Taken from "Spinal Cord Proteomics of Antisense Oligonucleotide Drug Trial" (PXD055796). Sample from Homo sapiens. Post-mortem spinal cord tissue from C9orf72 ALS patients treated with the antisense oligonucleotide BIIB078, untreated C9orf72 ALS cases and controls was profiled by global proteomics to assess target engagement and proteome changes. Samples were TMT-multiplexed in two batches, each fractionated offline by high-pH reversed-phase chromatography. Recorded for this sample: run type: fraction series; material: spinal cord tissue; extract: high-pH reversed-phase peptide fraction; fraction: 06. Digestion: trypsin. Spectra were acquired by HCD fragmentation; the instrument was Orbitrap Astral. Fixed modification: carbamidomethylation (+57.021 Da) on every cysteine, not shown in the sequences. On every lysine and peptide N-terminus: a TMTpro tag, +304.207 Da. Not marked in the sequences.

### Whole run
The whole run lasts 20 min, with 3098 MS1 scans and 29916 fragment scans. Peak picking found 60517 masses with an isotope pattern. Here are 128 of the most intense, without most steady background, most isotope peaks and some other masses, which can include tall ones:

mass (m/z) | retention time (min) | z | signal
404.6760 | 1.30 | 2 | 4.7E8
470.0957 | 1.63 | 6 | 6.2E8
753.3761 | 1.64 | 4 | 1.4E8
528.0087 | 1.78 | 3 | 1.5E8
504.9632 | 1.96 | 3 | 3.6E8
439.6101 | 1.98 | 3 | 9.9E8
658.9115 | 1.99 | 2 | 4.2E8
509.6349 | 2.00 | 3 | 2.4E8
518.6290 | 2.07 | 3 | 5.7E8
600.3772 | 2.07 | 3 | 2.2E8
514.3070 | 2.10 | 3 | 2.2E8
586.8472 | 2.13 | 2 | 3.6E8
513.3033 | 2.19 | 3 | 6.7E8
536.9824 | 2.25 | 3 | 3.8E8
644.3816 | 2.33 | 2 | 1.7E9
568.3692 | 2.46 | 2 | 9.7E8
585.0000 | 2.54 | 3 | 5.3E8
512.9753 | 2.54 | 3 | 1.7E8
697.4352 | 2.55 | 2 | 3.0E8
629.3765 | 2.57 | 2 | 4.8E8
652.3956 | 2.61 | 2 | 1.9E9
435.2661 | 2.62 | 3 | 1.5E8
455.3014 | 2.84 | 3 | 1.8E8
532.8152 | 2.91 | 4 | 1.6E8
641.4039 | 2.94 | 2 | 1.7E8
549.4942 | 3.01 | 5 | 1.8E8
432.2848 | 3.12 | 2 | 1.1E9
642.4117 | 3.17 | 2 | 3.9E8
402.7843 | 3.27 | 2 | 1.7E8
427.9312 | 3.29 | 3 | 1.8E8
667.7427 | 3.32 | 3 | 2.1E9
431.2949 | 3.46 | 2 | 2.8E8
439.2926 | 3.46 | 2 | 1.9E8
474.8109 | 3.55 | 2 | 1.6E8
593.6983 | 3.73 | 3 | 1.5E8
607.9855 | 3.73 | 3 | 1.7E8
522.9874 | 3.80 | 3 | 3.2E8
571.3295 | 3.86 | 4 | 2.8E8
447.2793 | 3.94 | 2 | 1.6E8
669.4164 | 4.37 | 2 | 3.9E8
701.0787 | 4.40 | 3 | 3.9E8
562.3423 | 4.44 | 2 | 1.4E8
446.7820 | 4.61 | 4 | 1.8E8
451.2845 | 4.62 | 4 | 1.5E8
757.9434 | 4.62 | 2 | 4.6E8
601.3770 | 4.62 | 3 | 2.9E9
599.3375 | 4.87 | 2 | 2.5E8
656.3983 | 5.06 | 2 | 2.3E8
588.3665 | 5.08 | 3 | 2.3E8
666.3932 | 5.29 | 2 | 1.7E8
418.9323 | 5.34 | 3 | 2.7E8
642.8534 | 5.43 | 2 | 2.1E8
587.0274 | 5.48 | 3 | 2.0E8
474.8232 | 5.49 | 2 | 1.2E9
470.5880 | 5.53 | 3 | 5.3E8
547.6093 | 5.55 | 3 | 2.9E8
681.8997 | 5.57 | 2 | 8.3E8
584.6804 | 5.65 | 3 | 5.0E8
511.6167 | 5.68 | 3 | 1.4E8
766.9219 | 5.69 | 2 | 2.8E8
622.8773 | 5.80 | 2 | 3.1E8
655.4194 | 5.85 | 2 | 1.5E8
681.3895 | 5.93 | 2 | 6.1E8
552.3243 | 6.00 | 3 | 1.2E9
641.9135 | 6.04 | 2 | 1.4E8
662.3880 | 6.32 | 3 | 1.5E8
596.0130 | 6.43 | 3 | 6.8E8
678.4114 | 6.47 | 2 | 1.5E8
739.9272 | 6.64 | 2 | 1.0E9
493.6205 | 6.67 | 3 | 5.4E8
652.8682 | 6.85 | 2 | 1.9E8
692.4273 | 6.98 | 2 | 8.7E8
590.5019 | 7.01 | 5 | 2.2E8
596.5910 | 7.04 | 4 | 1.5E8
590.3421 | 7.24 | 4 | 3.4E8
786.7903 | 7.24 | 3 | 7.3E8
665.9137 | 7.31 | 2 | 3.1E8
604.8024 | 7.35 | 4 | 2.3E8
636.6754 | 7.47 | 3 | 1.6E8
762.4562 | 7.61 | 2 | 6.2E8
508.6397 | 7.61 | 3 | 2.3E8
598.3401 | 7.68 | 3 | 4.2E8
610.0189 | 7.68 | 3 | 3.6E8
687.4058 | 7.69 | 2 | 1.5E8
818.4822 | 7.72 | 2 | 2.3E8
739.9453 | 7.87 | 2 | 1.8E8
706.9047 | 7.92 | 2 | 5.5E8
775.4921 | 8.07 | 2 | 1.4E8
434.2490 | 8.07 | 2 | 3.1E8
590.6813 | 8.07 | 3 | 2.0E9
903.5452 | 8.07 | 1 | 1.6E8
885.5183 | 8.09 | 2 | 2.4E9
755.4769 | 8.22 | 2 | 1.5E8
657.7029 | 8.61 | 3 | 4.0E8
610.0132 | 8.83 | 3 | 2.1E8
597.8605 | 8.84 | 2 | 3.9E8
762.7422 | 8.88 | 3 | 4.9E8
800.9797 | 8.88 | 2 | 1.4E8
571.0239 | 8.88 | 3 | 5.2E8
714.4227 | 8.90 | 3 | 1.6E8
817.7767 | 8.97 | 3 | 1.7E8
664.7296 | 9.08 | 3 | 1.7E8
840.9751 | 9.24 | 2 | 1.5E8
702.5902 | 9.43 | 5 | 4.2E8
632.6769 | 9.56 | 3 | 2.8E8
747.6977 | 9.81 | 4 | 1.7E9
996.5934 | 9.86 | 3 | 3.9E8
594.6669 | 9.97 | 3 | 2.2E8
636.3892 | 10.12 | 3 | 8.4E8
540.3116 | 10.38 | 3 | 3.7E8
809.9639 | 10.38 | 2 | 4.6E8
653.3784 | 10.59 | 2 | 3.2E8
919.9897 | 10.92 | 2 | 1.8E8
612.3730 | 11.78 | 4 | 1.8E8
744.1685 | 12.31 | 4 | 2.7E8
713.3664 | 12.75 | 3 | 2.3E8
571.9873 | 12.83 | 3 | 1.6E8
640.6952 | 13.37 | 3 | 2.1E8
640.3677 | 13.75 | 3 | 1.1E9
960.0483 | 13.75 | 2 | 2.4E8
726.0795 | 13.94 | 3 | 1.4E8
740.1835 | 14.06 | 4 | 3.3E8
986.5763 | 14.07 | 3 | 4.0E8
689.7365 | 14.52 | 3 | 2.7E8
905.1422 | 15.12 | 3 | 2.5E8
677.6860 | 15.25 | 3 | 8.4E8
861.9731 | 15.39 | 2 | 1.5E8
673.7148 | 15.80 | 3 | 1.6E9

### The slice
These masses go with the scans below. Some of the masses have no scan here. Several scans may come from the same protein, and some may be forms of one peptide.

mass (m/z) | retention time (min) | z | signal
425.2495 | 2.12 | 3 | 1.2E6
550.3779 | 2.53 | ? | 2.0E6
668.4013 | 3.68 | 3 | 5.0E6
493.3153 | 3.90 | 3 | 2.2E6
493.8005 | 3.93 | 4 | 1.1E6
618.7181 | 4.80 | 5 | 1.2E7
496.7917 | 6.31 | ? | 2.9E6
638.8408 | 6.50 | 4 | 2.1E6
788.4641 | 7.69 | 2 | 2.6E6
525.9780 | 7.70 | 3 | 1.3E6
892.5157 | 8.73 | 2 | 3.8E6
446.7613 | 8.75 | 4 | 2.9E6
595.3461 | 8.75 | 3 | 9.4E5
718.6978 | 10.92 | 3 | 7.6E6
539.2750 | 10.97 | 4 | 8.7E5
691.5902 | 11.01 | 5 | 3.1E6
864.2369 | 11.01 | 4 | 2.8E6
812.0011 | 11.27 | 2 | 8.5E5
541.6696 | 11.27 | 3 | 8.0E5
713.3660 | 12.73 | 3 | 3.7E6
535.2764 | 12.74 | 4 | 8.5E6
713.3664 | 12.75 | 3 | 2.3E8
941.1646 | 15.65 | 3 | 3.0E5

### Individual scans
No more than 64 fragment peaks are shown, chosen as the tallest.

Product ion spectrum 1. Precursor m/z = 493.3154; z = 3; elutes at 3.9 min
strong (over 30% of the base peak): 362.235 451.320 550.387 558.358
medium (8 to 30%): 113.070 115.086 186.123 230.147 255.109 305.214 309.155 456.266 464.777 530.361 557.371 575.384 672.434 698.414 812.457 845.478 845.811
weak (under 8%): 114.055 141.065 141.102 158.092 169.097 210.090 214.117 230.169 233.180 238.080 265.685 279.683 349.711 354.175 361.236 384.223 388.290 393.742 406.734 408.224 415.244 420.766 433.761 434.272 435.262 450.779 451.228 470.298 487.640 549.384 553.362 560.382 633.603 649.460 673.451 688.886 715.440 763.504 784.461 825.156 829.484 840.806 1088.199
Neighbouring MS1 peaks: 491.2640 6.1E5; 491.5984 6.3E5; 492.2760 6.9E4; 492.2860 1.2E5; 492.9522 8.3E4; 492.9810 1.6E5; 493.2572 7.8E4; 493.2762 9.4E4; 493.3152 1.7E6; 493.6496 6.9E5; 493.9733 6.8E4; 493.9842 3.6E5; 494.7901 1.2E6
Assignment: GPVR[Deamidated]NVVK
Match confidence: 0.90
Marked peaks:
451.320 → y1
550.387 → y2
649.460 → y3
763.504 → y4
362.235 → b1
558.358 → b3
715.440 → b4
829.484 → b5
415.244 → b5++
464.777 → b6++
698.414 → b4-NH3
349.711 → b4-NH3++
812.457 → b5-NH3
406.734 → b5-NH3++
456.266 → b6-NH3++
530.361 → a3
487.640 → parent-NH3+++
186.123 → internal-NV-CO
214.117 → internal-NV
305.214 → tag ion

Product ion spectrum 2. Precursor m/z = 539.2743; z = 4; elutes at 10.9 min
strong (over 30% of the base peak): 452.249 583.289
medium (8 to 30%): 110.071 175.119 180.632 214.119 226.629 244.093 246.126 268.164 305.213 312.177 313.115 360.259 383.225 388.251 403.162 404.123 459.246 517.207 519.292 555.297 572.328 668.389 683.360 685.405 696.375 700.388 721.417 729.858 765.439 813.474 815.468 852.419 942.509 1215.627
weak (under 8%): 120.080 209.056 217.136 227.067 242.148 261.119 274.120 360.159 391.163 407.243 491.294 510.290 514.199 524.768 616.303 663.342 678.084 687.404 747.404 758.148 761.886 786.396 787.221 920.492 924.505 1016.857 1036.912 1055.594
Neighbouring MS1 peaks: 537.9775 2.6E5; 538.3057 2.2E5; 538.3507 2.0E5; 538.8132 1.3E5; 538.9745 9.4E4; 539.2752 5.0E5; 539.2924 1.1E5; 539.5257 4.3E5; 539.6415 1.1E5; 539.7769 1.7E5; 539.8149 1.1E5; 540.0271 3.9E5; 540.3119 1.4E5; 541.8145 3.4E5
Assignment: M[Oxidation]MLDQCLELQLFHR
Match confidence: 0.98
Marked peaks:
175.119 → y1
312.177 → y2
459.246 → y3
572.328 → y4
700.388 → y5
813.474 → y6
407.243 → y6++
942.509 → y7
1055.594 → y8
1215.627 → y9
729.858 → y11++
786.396 → y12++
452.249 → b1
583.289 → b2
696.375 → b3
683.360 → y5-NH3
924.505 → y7-H2O
519.292 → y8-H2O++
663.342 → y10-H2O++
747.404 → b4-CH4SO
555.297 → a2
242.148 → internal-LQ
244.093 → internal-DQ
246.126 → internal-CL-CO
274.120 → internal-CL
360.159 → internal-MLD
403.162 → internal-CLE
404.123 → internal-DQC
517.207 → internal-LDQC
110.071 → imm. H
120.080 → imm. F
305.213 → tag ion

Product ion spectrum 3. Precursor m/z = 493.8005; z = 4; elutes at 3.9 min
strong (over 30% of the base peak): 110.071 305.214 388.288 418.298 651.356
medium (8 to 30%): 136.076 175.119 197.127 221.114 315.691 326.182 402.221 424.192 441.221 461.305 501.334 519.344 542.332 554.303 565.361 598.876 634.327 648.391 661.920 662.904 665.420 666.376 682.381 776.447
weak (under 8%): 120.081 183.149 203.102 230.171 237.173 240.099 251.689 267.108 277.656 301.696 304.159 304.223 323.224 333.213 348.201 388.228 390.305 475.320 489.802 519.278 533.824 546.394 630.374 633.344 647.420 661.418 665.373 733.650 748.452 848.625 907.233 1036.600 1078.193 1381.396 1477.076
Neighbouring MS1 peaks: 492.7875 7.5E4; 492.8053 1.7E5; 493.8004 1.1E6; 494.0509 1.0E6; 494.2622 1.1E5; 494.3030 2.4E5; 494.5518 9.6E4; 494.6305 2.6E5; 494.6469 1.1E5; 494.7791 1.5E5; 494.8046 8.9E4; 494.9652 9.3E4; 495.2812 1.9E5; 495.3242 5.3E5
Assignment: LTEQLKPLHER
Match confidence: 0.99
Marked peaks:
175.119 → y1
304.159 → y2
441.221 → y3
221.114 → y3++
554.303 → y4
277.656 → y4++
651.356 → y5
326.182 → y5++
542.332 → y6++
598.876 → y7++
662.904 → y8++
418.298 → b1
519.344 → b2
648.391 → b3
776.447 → b4
661.418 → b6++
424.192 → y3-NH3
633.344 → y5-H2O
634.327 → y5-NH3
533.824 → y6-NH3++
501.334 → b2-H2O
630.374 → b3-H2O
390.305 → a1
748.452 → a4
267.108 → internal-HE
348.201 → internal-PLH
546.394 → internal-LK
110.071 → imm. H
305.214 → tag ion

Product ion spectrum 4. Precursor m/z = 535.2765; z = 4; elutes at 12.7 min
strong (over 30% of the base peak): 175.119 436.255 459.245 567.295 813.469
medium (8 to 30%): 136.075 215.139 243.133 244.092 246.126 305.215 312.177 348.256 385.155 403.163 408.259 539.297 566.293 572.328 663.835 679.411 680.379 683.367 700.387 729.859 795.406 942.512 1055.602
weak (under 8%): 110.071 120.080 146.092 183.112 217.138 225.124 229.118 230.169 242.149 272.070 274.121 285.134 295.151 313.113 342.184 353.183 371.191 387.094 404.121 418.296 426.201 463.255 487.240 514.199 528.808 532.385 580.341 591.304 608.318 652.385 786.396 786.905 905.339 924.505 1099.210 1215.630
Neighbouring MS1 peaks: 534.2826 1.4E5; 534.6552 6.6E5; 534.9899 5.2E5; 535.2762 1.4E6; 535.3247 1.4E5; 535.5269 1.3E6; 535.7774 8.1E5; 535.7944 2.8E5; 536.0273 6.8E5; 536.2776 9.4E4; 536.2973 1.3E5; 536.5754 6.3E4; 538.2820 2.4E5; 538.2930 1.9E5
Against scan 2, the neutral mass is about 15.99 Da lighter. The peaks in common include scan 2's y4, y5, y6, y7, y8, y9, y11++ and y12++. Shifted by that mass: that scan's b1 to 436.255, b2 to 567.295, b3 to 680.379.
Assignment: MMLDQCLELQLFHR
Match confidence: 0.99
Marked peaks:
175.119 → y1
312.177 → y2
459.245 → y3
572.328 → y4
700.387 → y5
813.469 → y6
942.512 → y7
1055.602 → y8
1215.630 → y9
608.318 → y9++
729.859 → y11++
786.396 → y12++
436.255 → b1
567.295 → b2
680.379 → b3
795.406 → b4
295.151 → y2-NH3
683.367 → y5-NH3
342.184 → y5-NH3++
924.505 → y7-H2O
663.835 → y10-NH3++
408.259 → a1
539.297 → a2
652.385 → a3
215.139 → internal-LE-CO
225.124 → internal-LE-H2O
229.118 → internal-LD
242.149 → internal-LQ
243.133 → internal-LE
244.092 → internal-DQ
246.126 → internal-CL-CO
274.121 → internal-CL
285.134 → internal-FH
353.183 → internal-ELQ-H2O
371.191 → internal-ELQ
385.155 → internal-CLE-H2O
403.163 → internal-CLE
404.121 → internal-DQC
110.071 → imm. H
120.080 → imm. F
305.215 → tag ion
786.905 → y12++ iso1

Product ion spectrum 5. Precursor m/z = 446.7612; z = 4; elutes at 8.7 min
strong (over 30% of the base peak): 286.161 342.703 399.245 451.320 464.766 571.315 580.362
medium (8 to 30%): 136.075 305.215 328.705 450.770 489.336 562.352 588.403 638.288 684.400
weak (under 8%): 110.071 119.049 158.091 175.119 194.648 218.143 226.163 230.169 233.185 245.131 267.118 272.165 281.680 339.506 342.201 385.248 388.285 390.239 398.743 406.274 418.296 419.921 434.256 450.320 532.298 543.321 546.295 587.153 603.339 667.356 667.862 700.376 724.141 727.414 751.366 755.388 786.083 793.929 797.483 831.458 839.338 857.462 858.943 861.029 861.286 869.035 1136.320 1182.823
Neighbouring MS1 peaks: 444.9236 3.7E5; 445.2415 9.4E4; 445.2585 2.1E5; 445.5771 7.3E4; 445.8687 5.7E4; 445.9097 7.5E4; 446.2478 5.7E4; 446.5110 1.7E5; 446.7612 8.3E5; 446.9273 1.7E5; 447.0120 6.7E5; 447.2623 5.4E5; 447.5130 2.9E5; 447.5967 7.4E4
Assignment: EHLLMYLEK
Match confidence: 0.99
Marked peaks:
451.320 → y1
226.163 → y1++
580.362 → y2
434.256 → b1
571.315 → b2
286.161 → b2++
684.400 → b3
342.703 → b3++
797.483 → b4
399.245 → b4++
464.766 → b5++
546.295 → b6++
667.356 → b8++
562.352 → y2-H2O
281.680 → y2-H2O++
390.239 → b4-H2O++
543.321 → a2
245.131 → internal-LM
110.071 → imm. H
136.075 → imm. Y
305.215 → tag ion

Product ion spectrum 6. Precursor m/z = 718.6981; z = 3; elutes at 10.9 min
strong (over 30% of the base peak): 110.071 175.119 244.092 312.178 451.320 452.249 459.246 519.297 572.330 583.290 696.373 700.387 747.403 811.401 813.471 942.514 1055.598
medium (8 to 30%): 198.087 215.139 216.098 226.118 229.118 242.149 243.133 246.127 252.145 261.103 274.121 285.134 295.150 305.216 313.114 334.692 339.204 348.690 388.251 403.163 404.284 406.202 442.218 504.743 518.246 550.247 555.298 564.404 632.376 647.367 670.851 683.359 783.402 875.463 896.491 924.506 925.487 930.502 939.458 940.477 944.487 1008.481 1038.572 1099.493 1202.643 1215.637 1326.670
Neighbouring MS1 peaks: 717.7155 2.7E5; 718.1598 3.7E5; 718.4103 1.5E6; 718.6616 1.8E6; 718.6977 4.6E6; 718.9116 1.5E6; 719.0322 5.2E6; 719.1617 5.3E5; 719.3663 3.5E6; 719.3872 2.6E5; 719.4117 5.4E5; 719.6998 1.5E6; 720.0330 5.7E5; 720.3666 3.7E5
The same neutral mass as scan 2, at another charge and at about the same time. Recurring here: that scan's y2, y3, y4, y5, y6, y7, y8 and y9.
Assignment: M[Oxidation]MLDQCLELQLFHR
Match confidence: 0.98
Marked peaks:
175.119 → y1
312.178 → y2
459.246 → y3
572.330 → y4
700.387 → y5
813.471 → y6
942.514 → y7
1055.598 → y8
1215.637 → y9
452.249 → b1
583.290 → b2
696.373 → b3
811.401 → b4
939.458 → b5
1099.493 → b6
295.150 → y2-NH3
442.218 → y3-NH3
683.359 → y5-NH3
924.506 → y7-H2O
925.487 → y7-NH3
1038.572 → y8-NH3
519.297 → y8-H2O++
1326.670 → y10-NH3
632.376 → b3-CH4SO
747.403 → b4-CH4SO
875.463 → b5-CH4SO
555.298 → a2
783.402 → a4
215.139 → internal-LE-CO
216.098 → internal-DQ-CO
229.118 → internal-LD
242.149 → internal-LQ
243.133 → internal-LE
244.092 → internal-DQ
246.127 → internal-CL-CO
274.121 → internal-CL
285.134 → internal-FH
403.163 → internal-CLE
110.071 → imm. H
305.216 → tag ion

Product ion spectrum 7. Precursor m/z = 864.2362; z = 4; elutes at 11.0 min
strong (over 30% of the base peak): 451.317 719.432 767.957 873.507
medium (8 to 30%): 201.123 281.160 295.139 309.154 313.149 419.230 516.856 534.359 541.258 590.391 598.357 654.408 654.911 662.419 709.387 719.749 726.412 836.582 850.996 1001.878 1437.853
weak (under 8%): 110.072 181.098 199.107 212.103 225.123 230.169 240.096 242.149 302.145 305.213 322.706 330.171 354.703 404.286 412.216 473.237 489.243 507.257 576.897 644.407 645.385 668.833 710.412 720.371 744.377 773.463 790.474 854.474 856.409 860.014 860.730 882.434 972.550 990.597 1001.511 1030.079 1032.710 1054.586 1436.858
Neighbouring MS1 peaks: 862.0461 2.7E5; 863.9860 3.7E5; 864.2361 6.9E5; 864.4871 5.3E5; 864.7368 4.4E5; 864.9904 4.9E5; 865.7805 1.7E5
Assignment: VKPVFEEPPNPTNVEISLQQM[Oxidation]K via the M+1 peak
Match confidence: 0.98
Marked peaks:
451.317 → y1
598.357 → y2
726.412 → y3
854.474 → y4
1054.586 → y6
404.286 → b1
836.582 → b2
1032.710 → b4
516.856 → b4++
590.391 → b5++
654.911 → b6++
1437.853 → b7
719.432 → b7++
767.957 → b8++
873.507 → b10++
972.550 → b12++
534.359 → y2-CH4SO
709.387 → y3-NH3
790.474 → y4-CH4SO
419.230 → y4-NH3++
181.098 → internal-PT-H2O
199.107 → internal-PT
201.123 → internal-IS
212.103 → internal-PN
242.149 → internal-LQ
295.139 → internal-NPT-H2O
309.154 → internal-PPN
313.149 → internal-NPT
412.216 → internal-PTNV
473.237 → internal-PVFE
507.257 → internal-PPNPT
541.258 → internal-PTNVE
305.213 → tag ion

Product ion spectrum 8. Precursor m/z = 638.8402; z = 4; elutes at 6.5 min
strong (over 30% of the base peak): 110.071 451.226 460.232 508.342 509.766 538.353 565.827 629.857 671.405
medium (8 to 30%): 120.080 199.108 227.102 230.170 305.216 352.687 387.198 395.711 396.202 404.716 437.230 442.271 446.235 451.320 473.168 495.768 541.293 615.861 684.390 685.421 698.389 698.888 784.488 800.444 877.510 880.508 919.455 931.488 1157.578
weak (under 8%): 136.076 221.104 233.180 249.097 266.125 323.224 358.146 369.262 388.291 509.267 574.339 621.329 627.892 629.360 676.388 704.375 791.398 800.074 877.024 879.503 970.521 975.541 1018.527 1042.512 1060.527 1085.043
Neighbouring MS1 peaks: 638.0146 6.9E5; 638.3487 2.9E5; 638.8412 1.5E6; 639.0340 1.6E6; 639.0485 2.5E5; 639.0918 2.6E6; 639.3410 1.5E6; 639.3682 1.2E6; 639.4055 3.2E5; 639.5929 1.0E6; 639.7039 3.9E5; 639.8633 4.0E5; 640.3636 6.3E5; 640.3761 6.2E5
Assignment: KFMDQHPEMDFSK
Match confidence: 0.99
Marked peaks:
451.320 → y1
538.353 → y2
685.421 → y3
800.444 → y4
931.488 → y5
1060.527 → y6
1157.578 → y7
369.262 → b1++
565.827 → b4++
629.857 → b5++
698.389 → b6++
541.293 → b8+++
1042.512 → y6-H2O
358.146 → internal-PEM
473.168 → internal-PEMD
110.071 → imm. H
120.080 → imm. F
305.216 → tag ion
698.888 → b6++ iso1

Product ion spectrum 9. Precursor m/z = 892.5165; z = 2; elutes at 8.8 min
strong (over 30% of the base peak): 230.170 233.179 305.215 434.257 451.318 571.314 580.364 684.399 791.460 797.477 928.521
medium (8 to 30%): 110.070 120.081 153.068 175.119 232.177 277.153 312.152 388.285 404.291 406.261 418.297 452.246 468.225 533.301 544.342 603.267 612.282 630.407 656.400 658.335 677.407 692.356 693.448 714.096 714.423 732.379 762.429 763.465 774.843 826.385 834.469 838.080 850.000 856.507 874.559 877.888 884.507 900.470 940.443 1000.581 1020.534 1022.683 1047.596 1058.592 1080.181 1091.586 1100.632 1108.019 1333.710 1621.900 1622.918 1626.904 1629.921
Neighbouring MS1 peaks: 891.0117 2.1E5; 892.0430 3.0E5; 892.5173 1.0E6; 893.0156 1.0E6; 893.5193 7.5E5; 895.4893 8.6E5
Same neutral mass as scan 5, in a different charge state and at about the same time. Shared peaks include that scan's b1, b2, b3, b4, y1 and y2.
Assignment: EHLLMYLEK
Match confidence: 0.99
Marked peaks:
451.318 → y1
580.364 → y2
693.448 → y3
856.507 → y4
1100.632 → y6
434.257 → b1
571.314 → b2
684.399 → b3
797.477 → b4
928.521 → b5
1091.586 → b6
1333.710 → b8
406.261 → a1
656.400 → a3
277.153 → internal-YL
110.070 → imm. H
305.215 → tag ion

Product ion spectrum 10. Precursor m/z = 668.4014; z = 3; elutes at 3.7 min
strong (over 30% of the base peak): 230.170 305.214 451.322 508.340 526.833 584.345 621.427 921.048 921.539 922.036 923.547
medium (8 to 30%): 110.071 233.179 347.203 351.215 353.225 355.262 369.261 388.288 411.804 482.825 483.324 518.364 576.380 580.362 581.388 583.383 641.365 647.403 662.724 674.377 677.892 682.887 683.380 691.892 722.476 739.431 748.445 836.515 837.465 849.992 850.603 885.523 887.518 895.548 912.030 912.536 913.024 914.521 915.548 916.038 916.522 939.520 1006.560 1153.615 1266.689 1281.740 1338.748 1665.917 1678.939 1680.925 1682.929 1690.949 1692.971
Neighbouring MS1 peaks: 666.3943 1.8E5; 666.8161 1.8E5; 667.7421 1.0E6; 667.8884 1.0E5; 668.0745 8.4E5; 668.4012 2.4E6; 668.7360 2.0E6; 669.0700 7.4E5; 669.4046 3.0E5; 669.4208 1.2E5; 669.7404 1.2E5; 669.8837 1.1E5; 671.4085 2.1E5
Assignment: KLSDDNTIGK
Match confidence: 0.99
Marked peaks:
451.322 → y1
508.340 → y2
621.427 → y3
722.476 → y4
836.515 → y5
1153.615 → y8
1266.689 → y9
369.261 → b1++
850.603 → b2
526.833 → b4++
584.345 → b5++
1281.740 → b6
641.365 → b6++
691.892 → b7++
748.445 → b8++
353.225 → y4-NH3++
682.887 → b7-H2O++
683.380 → b7-NH3++
739.431 → b8-H2O++
662.724 → parent-NH3+++
305.214 → tag ion

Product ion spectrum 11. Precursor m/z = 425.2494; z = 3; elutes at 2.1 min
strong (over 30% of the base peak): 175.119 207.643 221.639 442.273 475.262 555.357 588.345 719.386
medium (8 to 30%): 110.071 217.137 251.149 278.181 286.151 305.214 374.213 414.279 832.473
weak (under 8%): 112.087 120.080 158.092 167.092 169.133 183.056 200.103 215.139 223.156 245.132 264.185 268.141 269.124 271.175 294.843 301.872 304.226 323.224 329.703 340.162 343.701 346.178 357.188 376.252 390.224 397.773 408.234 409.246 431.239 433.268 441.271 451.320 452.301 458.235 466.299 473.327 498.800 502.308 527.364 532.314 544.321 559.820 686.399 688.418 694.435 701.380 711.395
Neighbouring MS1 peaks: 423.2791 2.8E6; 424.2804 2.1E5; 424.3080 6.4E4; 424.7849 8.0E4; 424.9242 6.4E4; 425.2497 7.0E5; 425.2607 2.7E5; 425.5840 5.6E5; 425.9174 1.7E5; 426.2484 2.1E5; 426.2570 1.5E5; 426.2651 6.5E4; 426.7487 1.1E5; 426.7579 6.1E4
Assignment: HLMITAQR
Match confidence: 0.99
Marked peaks:
175.119 → y1
374.213 → y3
475.262 → y4
588.345 → y5
719.386 → y6
832.473 → y7
442.273 → b1
221.639 → b1++
555.357 → b2
278.181 → b2++
686.399 → b3
343.701 → b3++
158.092 → y1-NH3
286.151 → y2-NH3
357.188 → y3-NH3
458.235 → y4-NH3
701.380 → y6-H2O
414.279 → a1
527.364 → a2
200.103 → internal-AQ
215.139 → internal-IT
217.137 → internal-LM-CO
245.132 → internal-LM
346.178 → internal-MIT
110.071 → imm. H
112.087 → imm. R-NH3
305.214 → tag ion

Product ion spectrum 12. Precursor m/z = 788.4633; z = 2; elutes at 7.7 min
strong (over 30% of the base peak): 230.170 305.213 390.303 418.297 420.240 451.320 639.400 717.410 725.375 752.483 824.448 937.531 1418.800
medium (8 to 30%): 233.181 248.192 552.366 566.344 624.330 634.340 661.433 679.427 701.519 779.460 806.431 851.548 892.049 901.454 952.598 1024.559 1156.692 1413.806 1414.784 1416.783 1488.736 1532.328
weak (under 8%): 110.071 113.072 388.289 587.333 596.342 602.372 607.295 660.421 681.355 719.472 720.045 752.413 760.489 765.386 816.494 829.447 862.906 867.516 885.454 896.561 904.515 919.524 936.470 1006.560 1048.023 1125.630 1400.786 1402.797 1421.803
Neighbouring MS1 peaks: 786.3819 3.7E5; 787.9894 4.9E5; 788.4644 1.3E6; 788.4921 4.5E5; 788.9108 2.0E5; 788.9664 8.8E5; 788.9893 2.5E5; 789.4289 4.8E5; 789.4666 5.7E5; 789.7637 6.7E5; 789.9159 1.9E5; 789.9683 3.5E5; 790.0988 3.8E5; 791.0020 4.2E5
Assignment: DGFTVISKT
Match confidence: 0.55
Could also be: DGTFVISKT (0.20); something unlisted (0.25)
Marked peaks (first sequence):
552.366 → y2
639.400 → y3
752.483 → y4
851.548 → y5
952.598 → y6
1156.692 → y8
420.240 → b1
624.330 → b3
725.375 → b4
824.448 → b5
937.531 → b6
1024.559 → b7
806.431 → b5-H2O
919.524 → b6-H2O
1006.560 → b7-H2O
596.342 → a3
779.460 → parent-H2O++
305.213 → tag ion

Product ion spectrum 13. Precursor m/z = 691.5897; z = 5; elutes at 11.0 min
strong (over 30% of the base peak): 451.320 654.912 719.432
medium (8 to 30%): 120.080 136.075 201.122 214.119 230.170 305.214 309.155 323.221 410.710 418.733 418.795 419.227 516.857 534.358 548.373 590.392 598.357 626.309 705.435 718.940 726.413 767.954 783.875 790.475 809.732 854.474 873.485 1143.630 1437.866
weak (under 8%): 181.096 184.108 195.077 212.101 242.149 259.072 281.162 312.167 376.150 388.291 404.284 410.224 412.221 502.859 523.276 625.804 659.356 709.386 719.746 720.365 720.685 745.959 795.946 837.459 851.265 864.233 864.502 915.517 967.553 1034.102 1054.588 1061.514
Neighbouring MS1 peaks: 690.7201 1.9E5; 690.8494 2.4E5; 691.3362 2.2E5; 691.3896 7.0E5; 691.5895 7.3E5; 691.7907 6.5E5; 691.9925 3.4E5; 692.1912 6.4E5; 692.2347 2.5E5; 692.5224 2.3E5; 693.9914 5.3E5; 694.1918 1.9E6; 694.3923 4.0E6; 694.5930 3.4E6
Assignment: VKPVFEEPPNPTNVEISLQQM[Oxidation]K via the M+1 peak
Match confidence: 0.98
Marked peaks:
451.320 → y1
598.357 → y2
726.413 → y3
854.474 → y4
967.553 → y5
1054.588 → y6
404.284 → b1
418.795 → b2++
516.857 → b4++
590.392 → b5++
654.912 → b6++
1437.866 → b7
719.432 → b7++
767.954 → b8++
1143.630 → b15++
534.358 → y2-CH4SO
709.386 → y3-NH3
790.475 → y4-CH4SO
837.459 → y4-NH3
419.227 → y4-NH3++
864.502 → b10-H2O++
184.108 → internal-PN-CO
201.122 → internal-IS
212.101 → internal-PN
214.119 → internal-NV
242.149 → internal-LQ
309.155 → internal-PPN
412.221 → internal-PTNV
120.080 → imm. F
305.214 → tag ion

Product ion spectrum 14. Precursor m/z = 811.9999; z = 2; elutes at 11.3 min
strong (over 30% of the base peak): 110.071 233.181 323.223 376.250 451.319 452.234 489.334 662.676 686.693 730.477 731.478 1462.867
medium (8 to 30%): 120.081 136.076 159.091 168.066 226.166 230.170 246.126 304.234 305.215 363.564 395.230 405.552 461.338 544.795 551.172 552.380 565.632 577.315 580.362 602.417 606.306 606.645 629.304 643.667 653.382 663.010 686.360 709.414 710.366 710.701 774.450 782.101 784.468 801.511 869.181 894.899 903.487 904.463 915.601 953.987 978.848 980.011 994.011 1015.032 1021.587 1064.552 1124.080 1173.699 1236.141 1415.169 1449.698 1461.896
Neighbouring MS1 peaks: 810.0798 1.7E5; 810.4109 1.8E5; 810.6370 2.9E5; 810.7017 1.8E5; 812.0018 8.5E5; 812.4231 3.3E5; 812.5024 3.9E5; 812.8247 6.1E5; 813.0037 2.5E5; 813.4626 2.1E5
Assignment: ALLQALEEK
Match confidence: 0.99
Marked peaks:
451.319 → y1
580.362 → y2
709.414 → y3
1021.587 → y6
376.250 → b1
489.334 → b2
602.417 → b3
730.477 → b4
801.511 → b5
461.338 → a2
305.215 → tag ion

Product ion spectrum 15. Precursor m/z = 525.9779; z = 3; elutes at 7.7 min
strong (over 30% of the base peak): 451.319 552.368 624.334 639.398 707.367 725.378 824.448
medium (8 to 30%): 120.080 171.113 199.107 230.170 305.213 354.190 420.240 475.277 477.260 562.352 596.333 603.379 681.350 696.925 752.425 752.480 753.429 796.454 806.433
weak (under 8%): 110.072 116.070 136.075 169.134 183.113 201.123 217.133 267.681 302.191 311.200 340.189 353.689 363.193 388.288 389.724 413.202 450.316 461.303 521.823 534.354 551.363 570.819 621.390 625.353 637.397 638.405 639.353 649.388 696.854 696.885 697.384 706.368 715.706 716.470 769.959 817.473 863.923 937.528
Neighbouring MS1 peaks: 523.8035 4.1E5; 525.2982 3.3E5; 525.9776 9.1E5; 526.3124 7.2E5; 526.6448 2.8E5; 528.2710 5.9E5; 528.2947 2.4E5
Assignment: DGTFVISKT
Match confidence: 0.70
Could also be: DGFTVISKT (0.25)
Marked peaks (first sequence):
552.368 → y2
639.398 → y3
752.480 → y4
420.240 → b1
477.260 → b2
725.378 → b4
824.448 → b5
937.528 → b6
534.354 → y2-H2O
267.681 → y2-H2O++
621.390 → y3-H2O
311.200 → y3-H2O++
707.367 → b4-H2O
806.433 → b5-H2O
697.384 → a4
796.454 → a5
183.113 → internal-IS-H2O
201.123 → internal-IS
120.080 → imm. F
305.213 → tag ion

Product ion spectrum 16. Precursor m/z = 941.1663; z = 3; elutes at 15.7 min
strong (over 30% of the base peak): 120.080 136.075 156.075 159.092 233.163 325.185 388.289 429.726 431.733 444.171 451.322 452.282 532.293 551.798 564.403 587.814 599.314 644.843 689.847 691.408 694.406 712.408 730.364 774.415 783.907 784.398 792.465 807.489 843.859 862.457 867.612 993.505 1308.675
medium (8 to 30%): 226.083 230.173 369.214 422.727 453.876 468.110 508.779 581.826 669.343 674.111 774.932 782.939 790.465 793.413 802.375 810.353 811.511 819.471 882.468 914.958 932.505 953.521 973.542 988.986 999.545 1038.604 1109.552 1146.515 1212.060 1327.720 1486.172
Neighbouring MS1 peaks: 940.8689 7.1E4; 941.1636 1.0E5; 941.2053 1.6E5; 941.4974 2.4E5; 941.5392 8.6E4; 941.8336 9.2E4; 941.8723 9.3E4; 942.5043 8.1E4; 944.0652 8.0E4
Assignment: FM[Oxidation]LFR[Deamidated]EANELQQWINEK
Match confidence: 0.40
Could also be: FM[Oxidation]LFREAN[Deamidated]ELQQWINEK (0.30); something unlisted (0.30)
Marked peaks (first sequence):
451.322 → y1
694.406 → y3
807.489 → y4
452.282 → b1
599.314 → b2
712.408 → b3
508.779 → b5++
730.364 → b9++
914.958 → b12++
790.465 → y4-NH3
999.545 → b5-NH3
444.171 → internal-EANE
120.080 → imm. F
159.092 → imm. W

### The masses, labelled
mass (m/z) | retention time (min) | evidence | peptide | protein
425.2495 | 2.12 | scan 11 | HLMITAQR | VPS13D
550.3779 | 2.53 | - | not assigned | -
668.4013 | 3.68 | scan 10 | KLSDDNTIGK | SPTAN1
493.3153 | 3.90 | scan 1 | GPVR[Deamidated]NVVK | TMOD2
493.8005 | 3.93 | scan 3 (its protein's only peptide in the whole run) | LTEQLKPLHER | DOCK5 (rests on one peptide)
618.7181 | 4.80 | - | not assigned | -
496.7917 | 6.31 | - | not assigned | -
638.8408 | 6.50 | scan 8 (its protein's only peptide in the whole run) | KFMDQHPEMDFSK | NUDC (rests on one peptide)
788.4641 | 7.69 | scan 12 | DGFTVISKT (uncertain) | -
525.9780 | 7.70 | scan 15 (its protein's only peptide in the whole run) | DGTFVISKT (uncertain) | PTPMT1, if the peptide is right (rests on one peptide)
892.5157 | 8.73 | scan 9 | EHLLMYLEK | TMOD2
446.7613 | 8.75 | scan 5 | EHLLMYLEK | TMOD2
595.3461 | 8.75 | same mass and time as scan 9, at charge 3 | EHLLMYLEK | TMOD2
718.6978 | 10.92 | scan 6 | M[Oxidation]MLDQCLELQLFHR | SPTAN1
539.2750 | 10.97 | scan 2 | M[Oxidation]MLDQCLELQLFHR | SPTAN1
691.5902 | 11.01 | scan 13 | VKPVFEEPPNPTNVEISLQQM[Oxidation]K via the M+1 peak | TMOD2
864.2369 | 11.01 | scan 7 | VKPVFEEPPNPTNVEISLQQM[Oxidation]K via the M+1 peak | TMOD2
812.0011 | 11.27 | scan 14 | ALLQALEEK | VPS13D
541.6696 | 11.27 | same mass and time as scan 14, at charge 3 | ALLQALEEK | VPS13D
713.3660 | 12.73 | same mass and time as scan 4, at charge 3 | MMLDQCLELQLFHR | SPTAN1
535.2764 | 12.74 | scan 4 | MMLDQCLELQLFHR | SPTAN1
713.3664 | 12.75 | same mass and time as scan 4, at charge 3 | MMLDQCLELQLFHR | SPTAN1
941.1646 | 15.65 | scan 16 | FM[Oxidation]LFR[Deamidated]EANELQQWINEK (only a guess) | SPTAN1, if the peptide is right

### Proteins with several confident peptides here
- Scans 1, 5, 7, 9 and 13: 3 peptides of Tropomodulin-2 (TMOD2, Q9NZR1). These scans cover residues 67-75, 161-168 and 172-193 of its 351 residues.
- Scans 2, 4, 6 and 10: 2 peptides of Spectrin alpha chain, non-erythrocytic 1 (SPTAN1, Q13813). These scans cover residues 1439-1452 and 1829-1838 of its 2472 residues. Scan 16 may belong here too.
- Scans 11 and 14: 2 peptides of Intermembrane lipid transfer protein VPS13D (VPS13D, Q5THJ4). These scans cover residues 112-120 and 3929-3936 of its 4388 residues.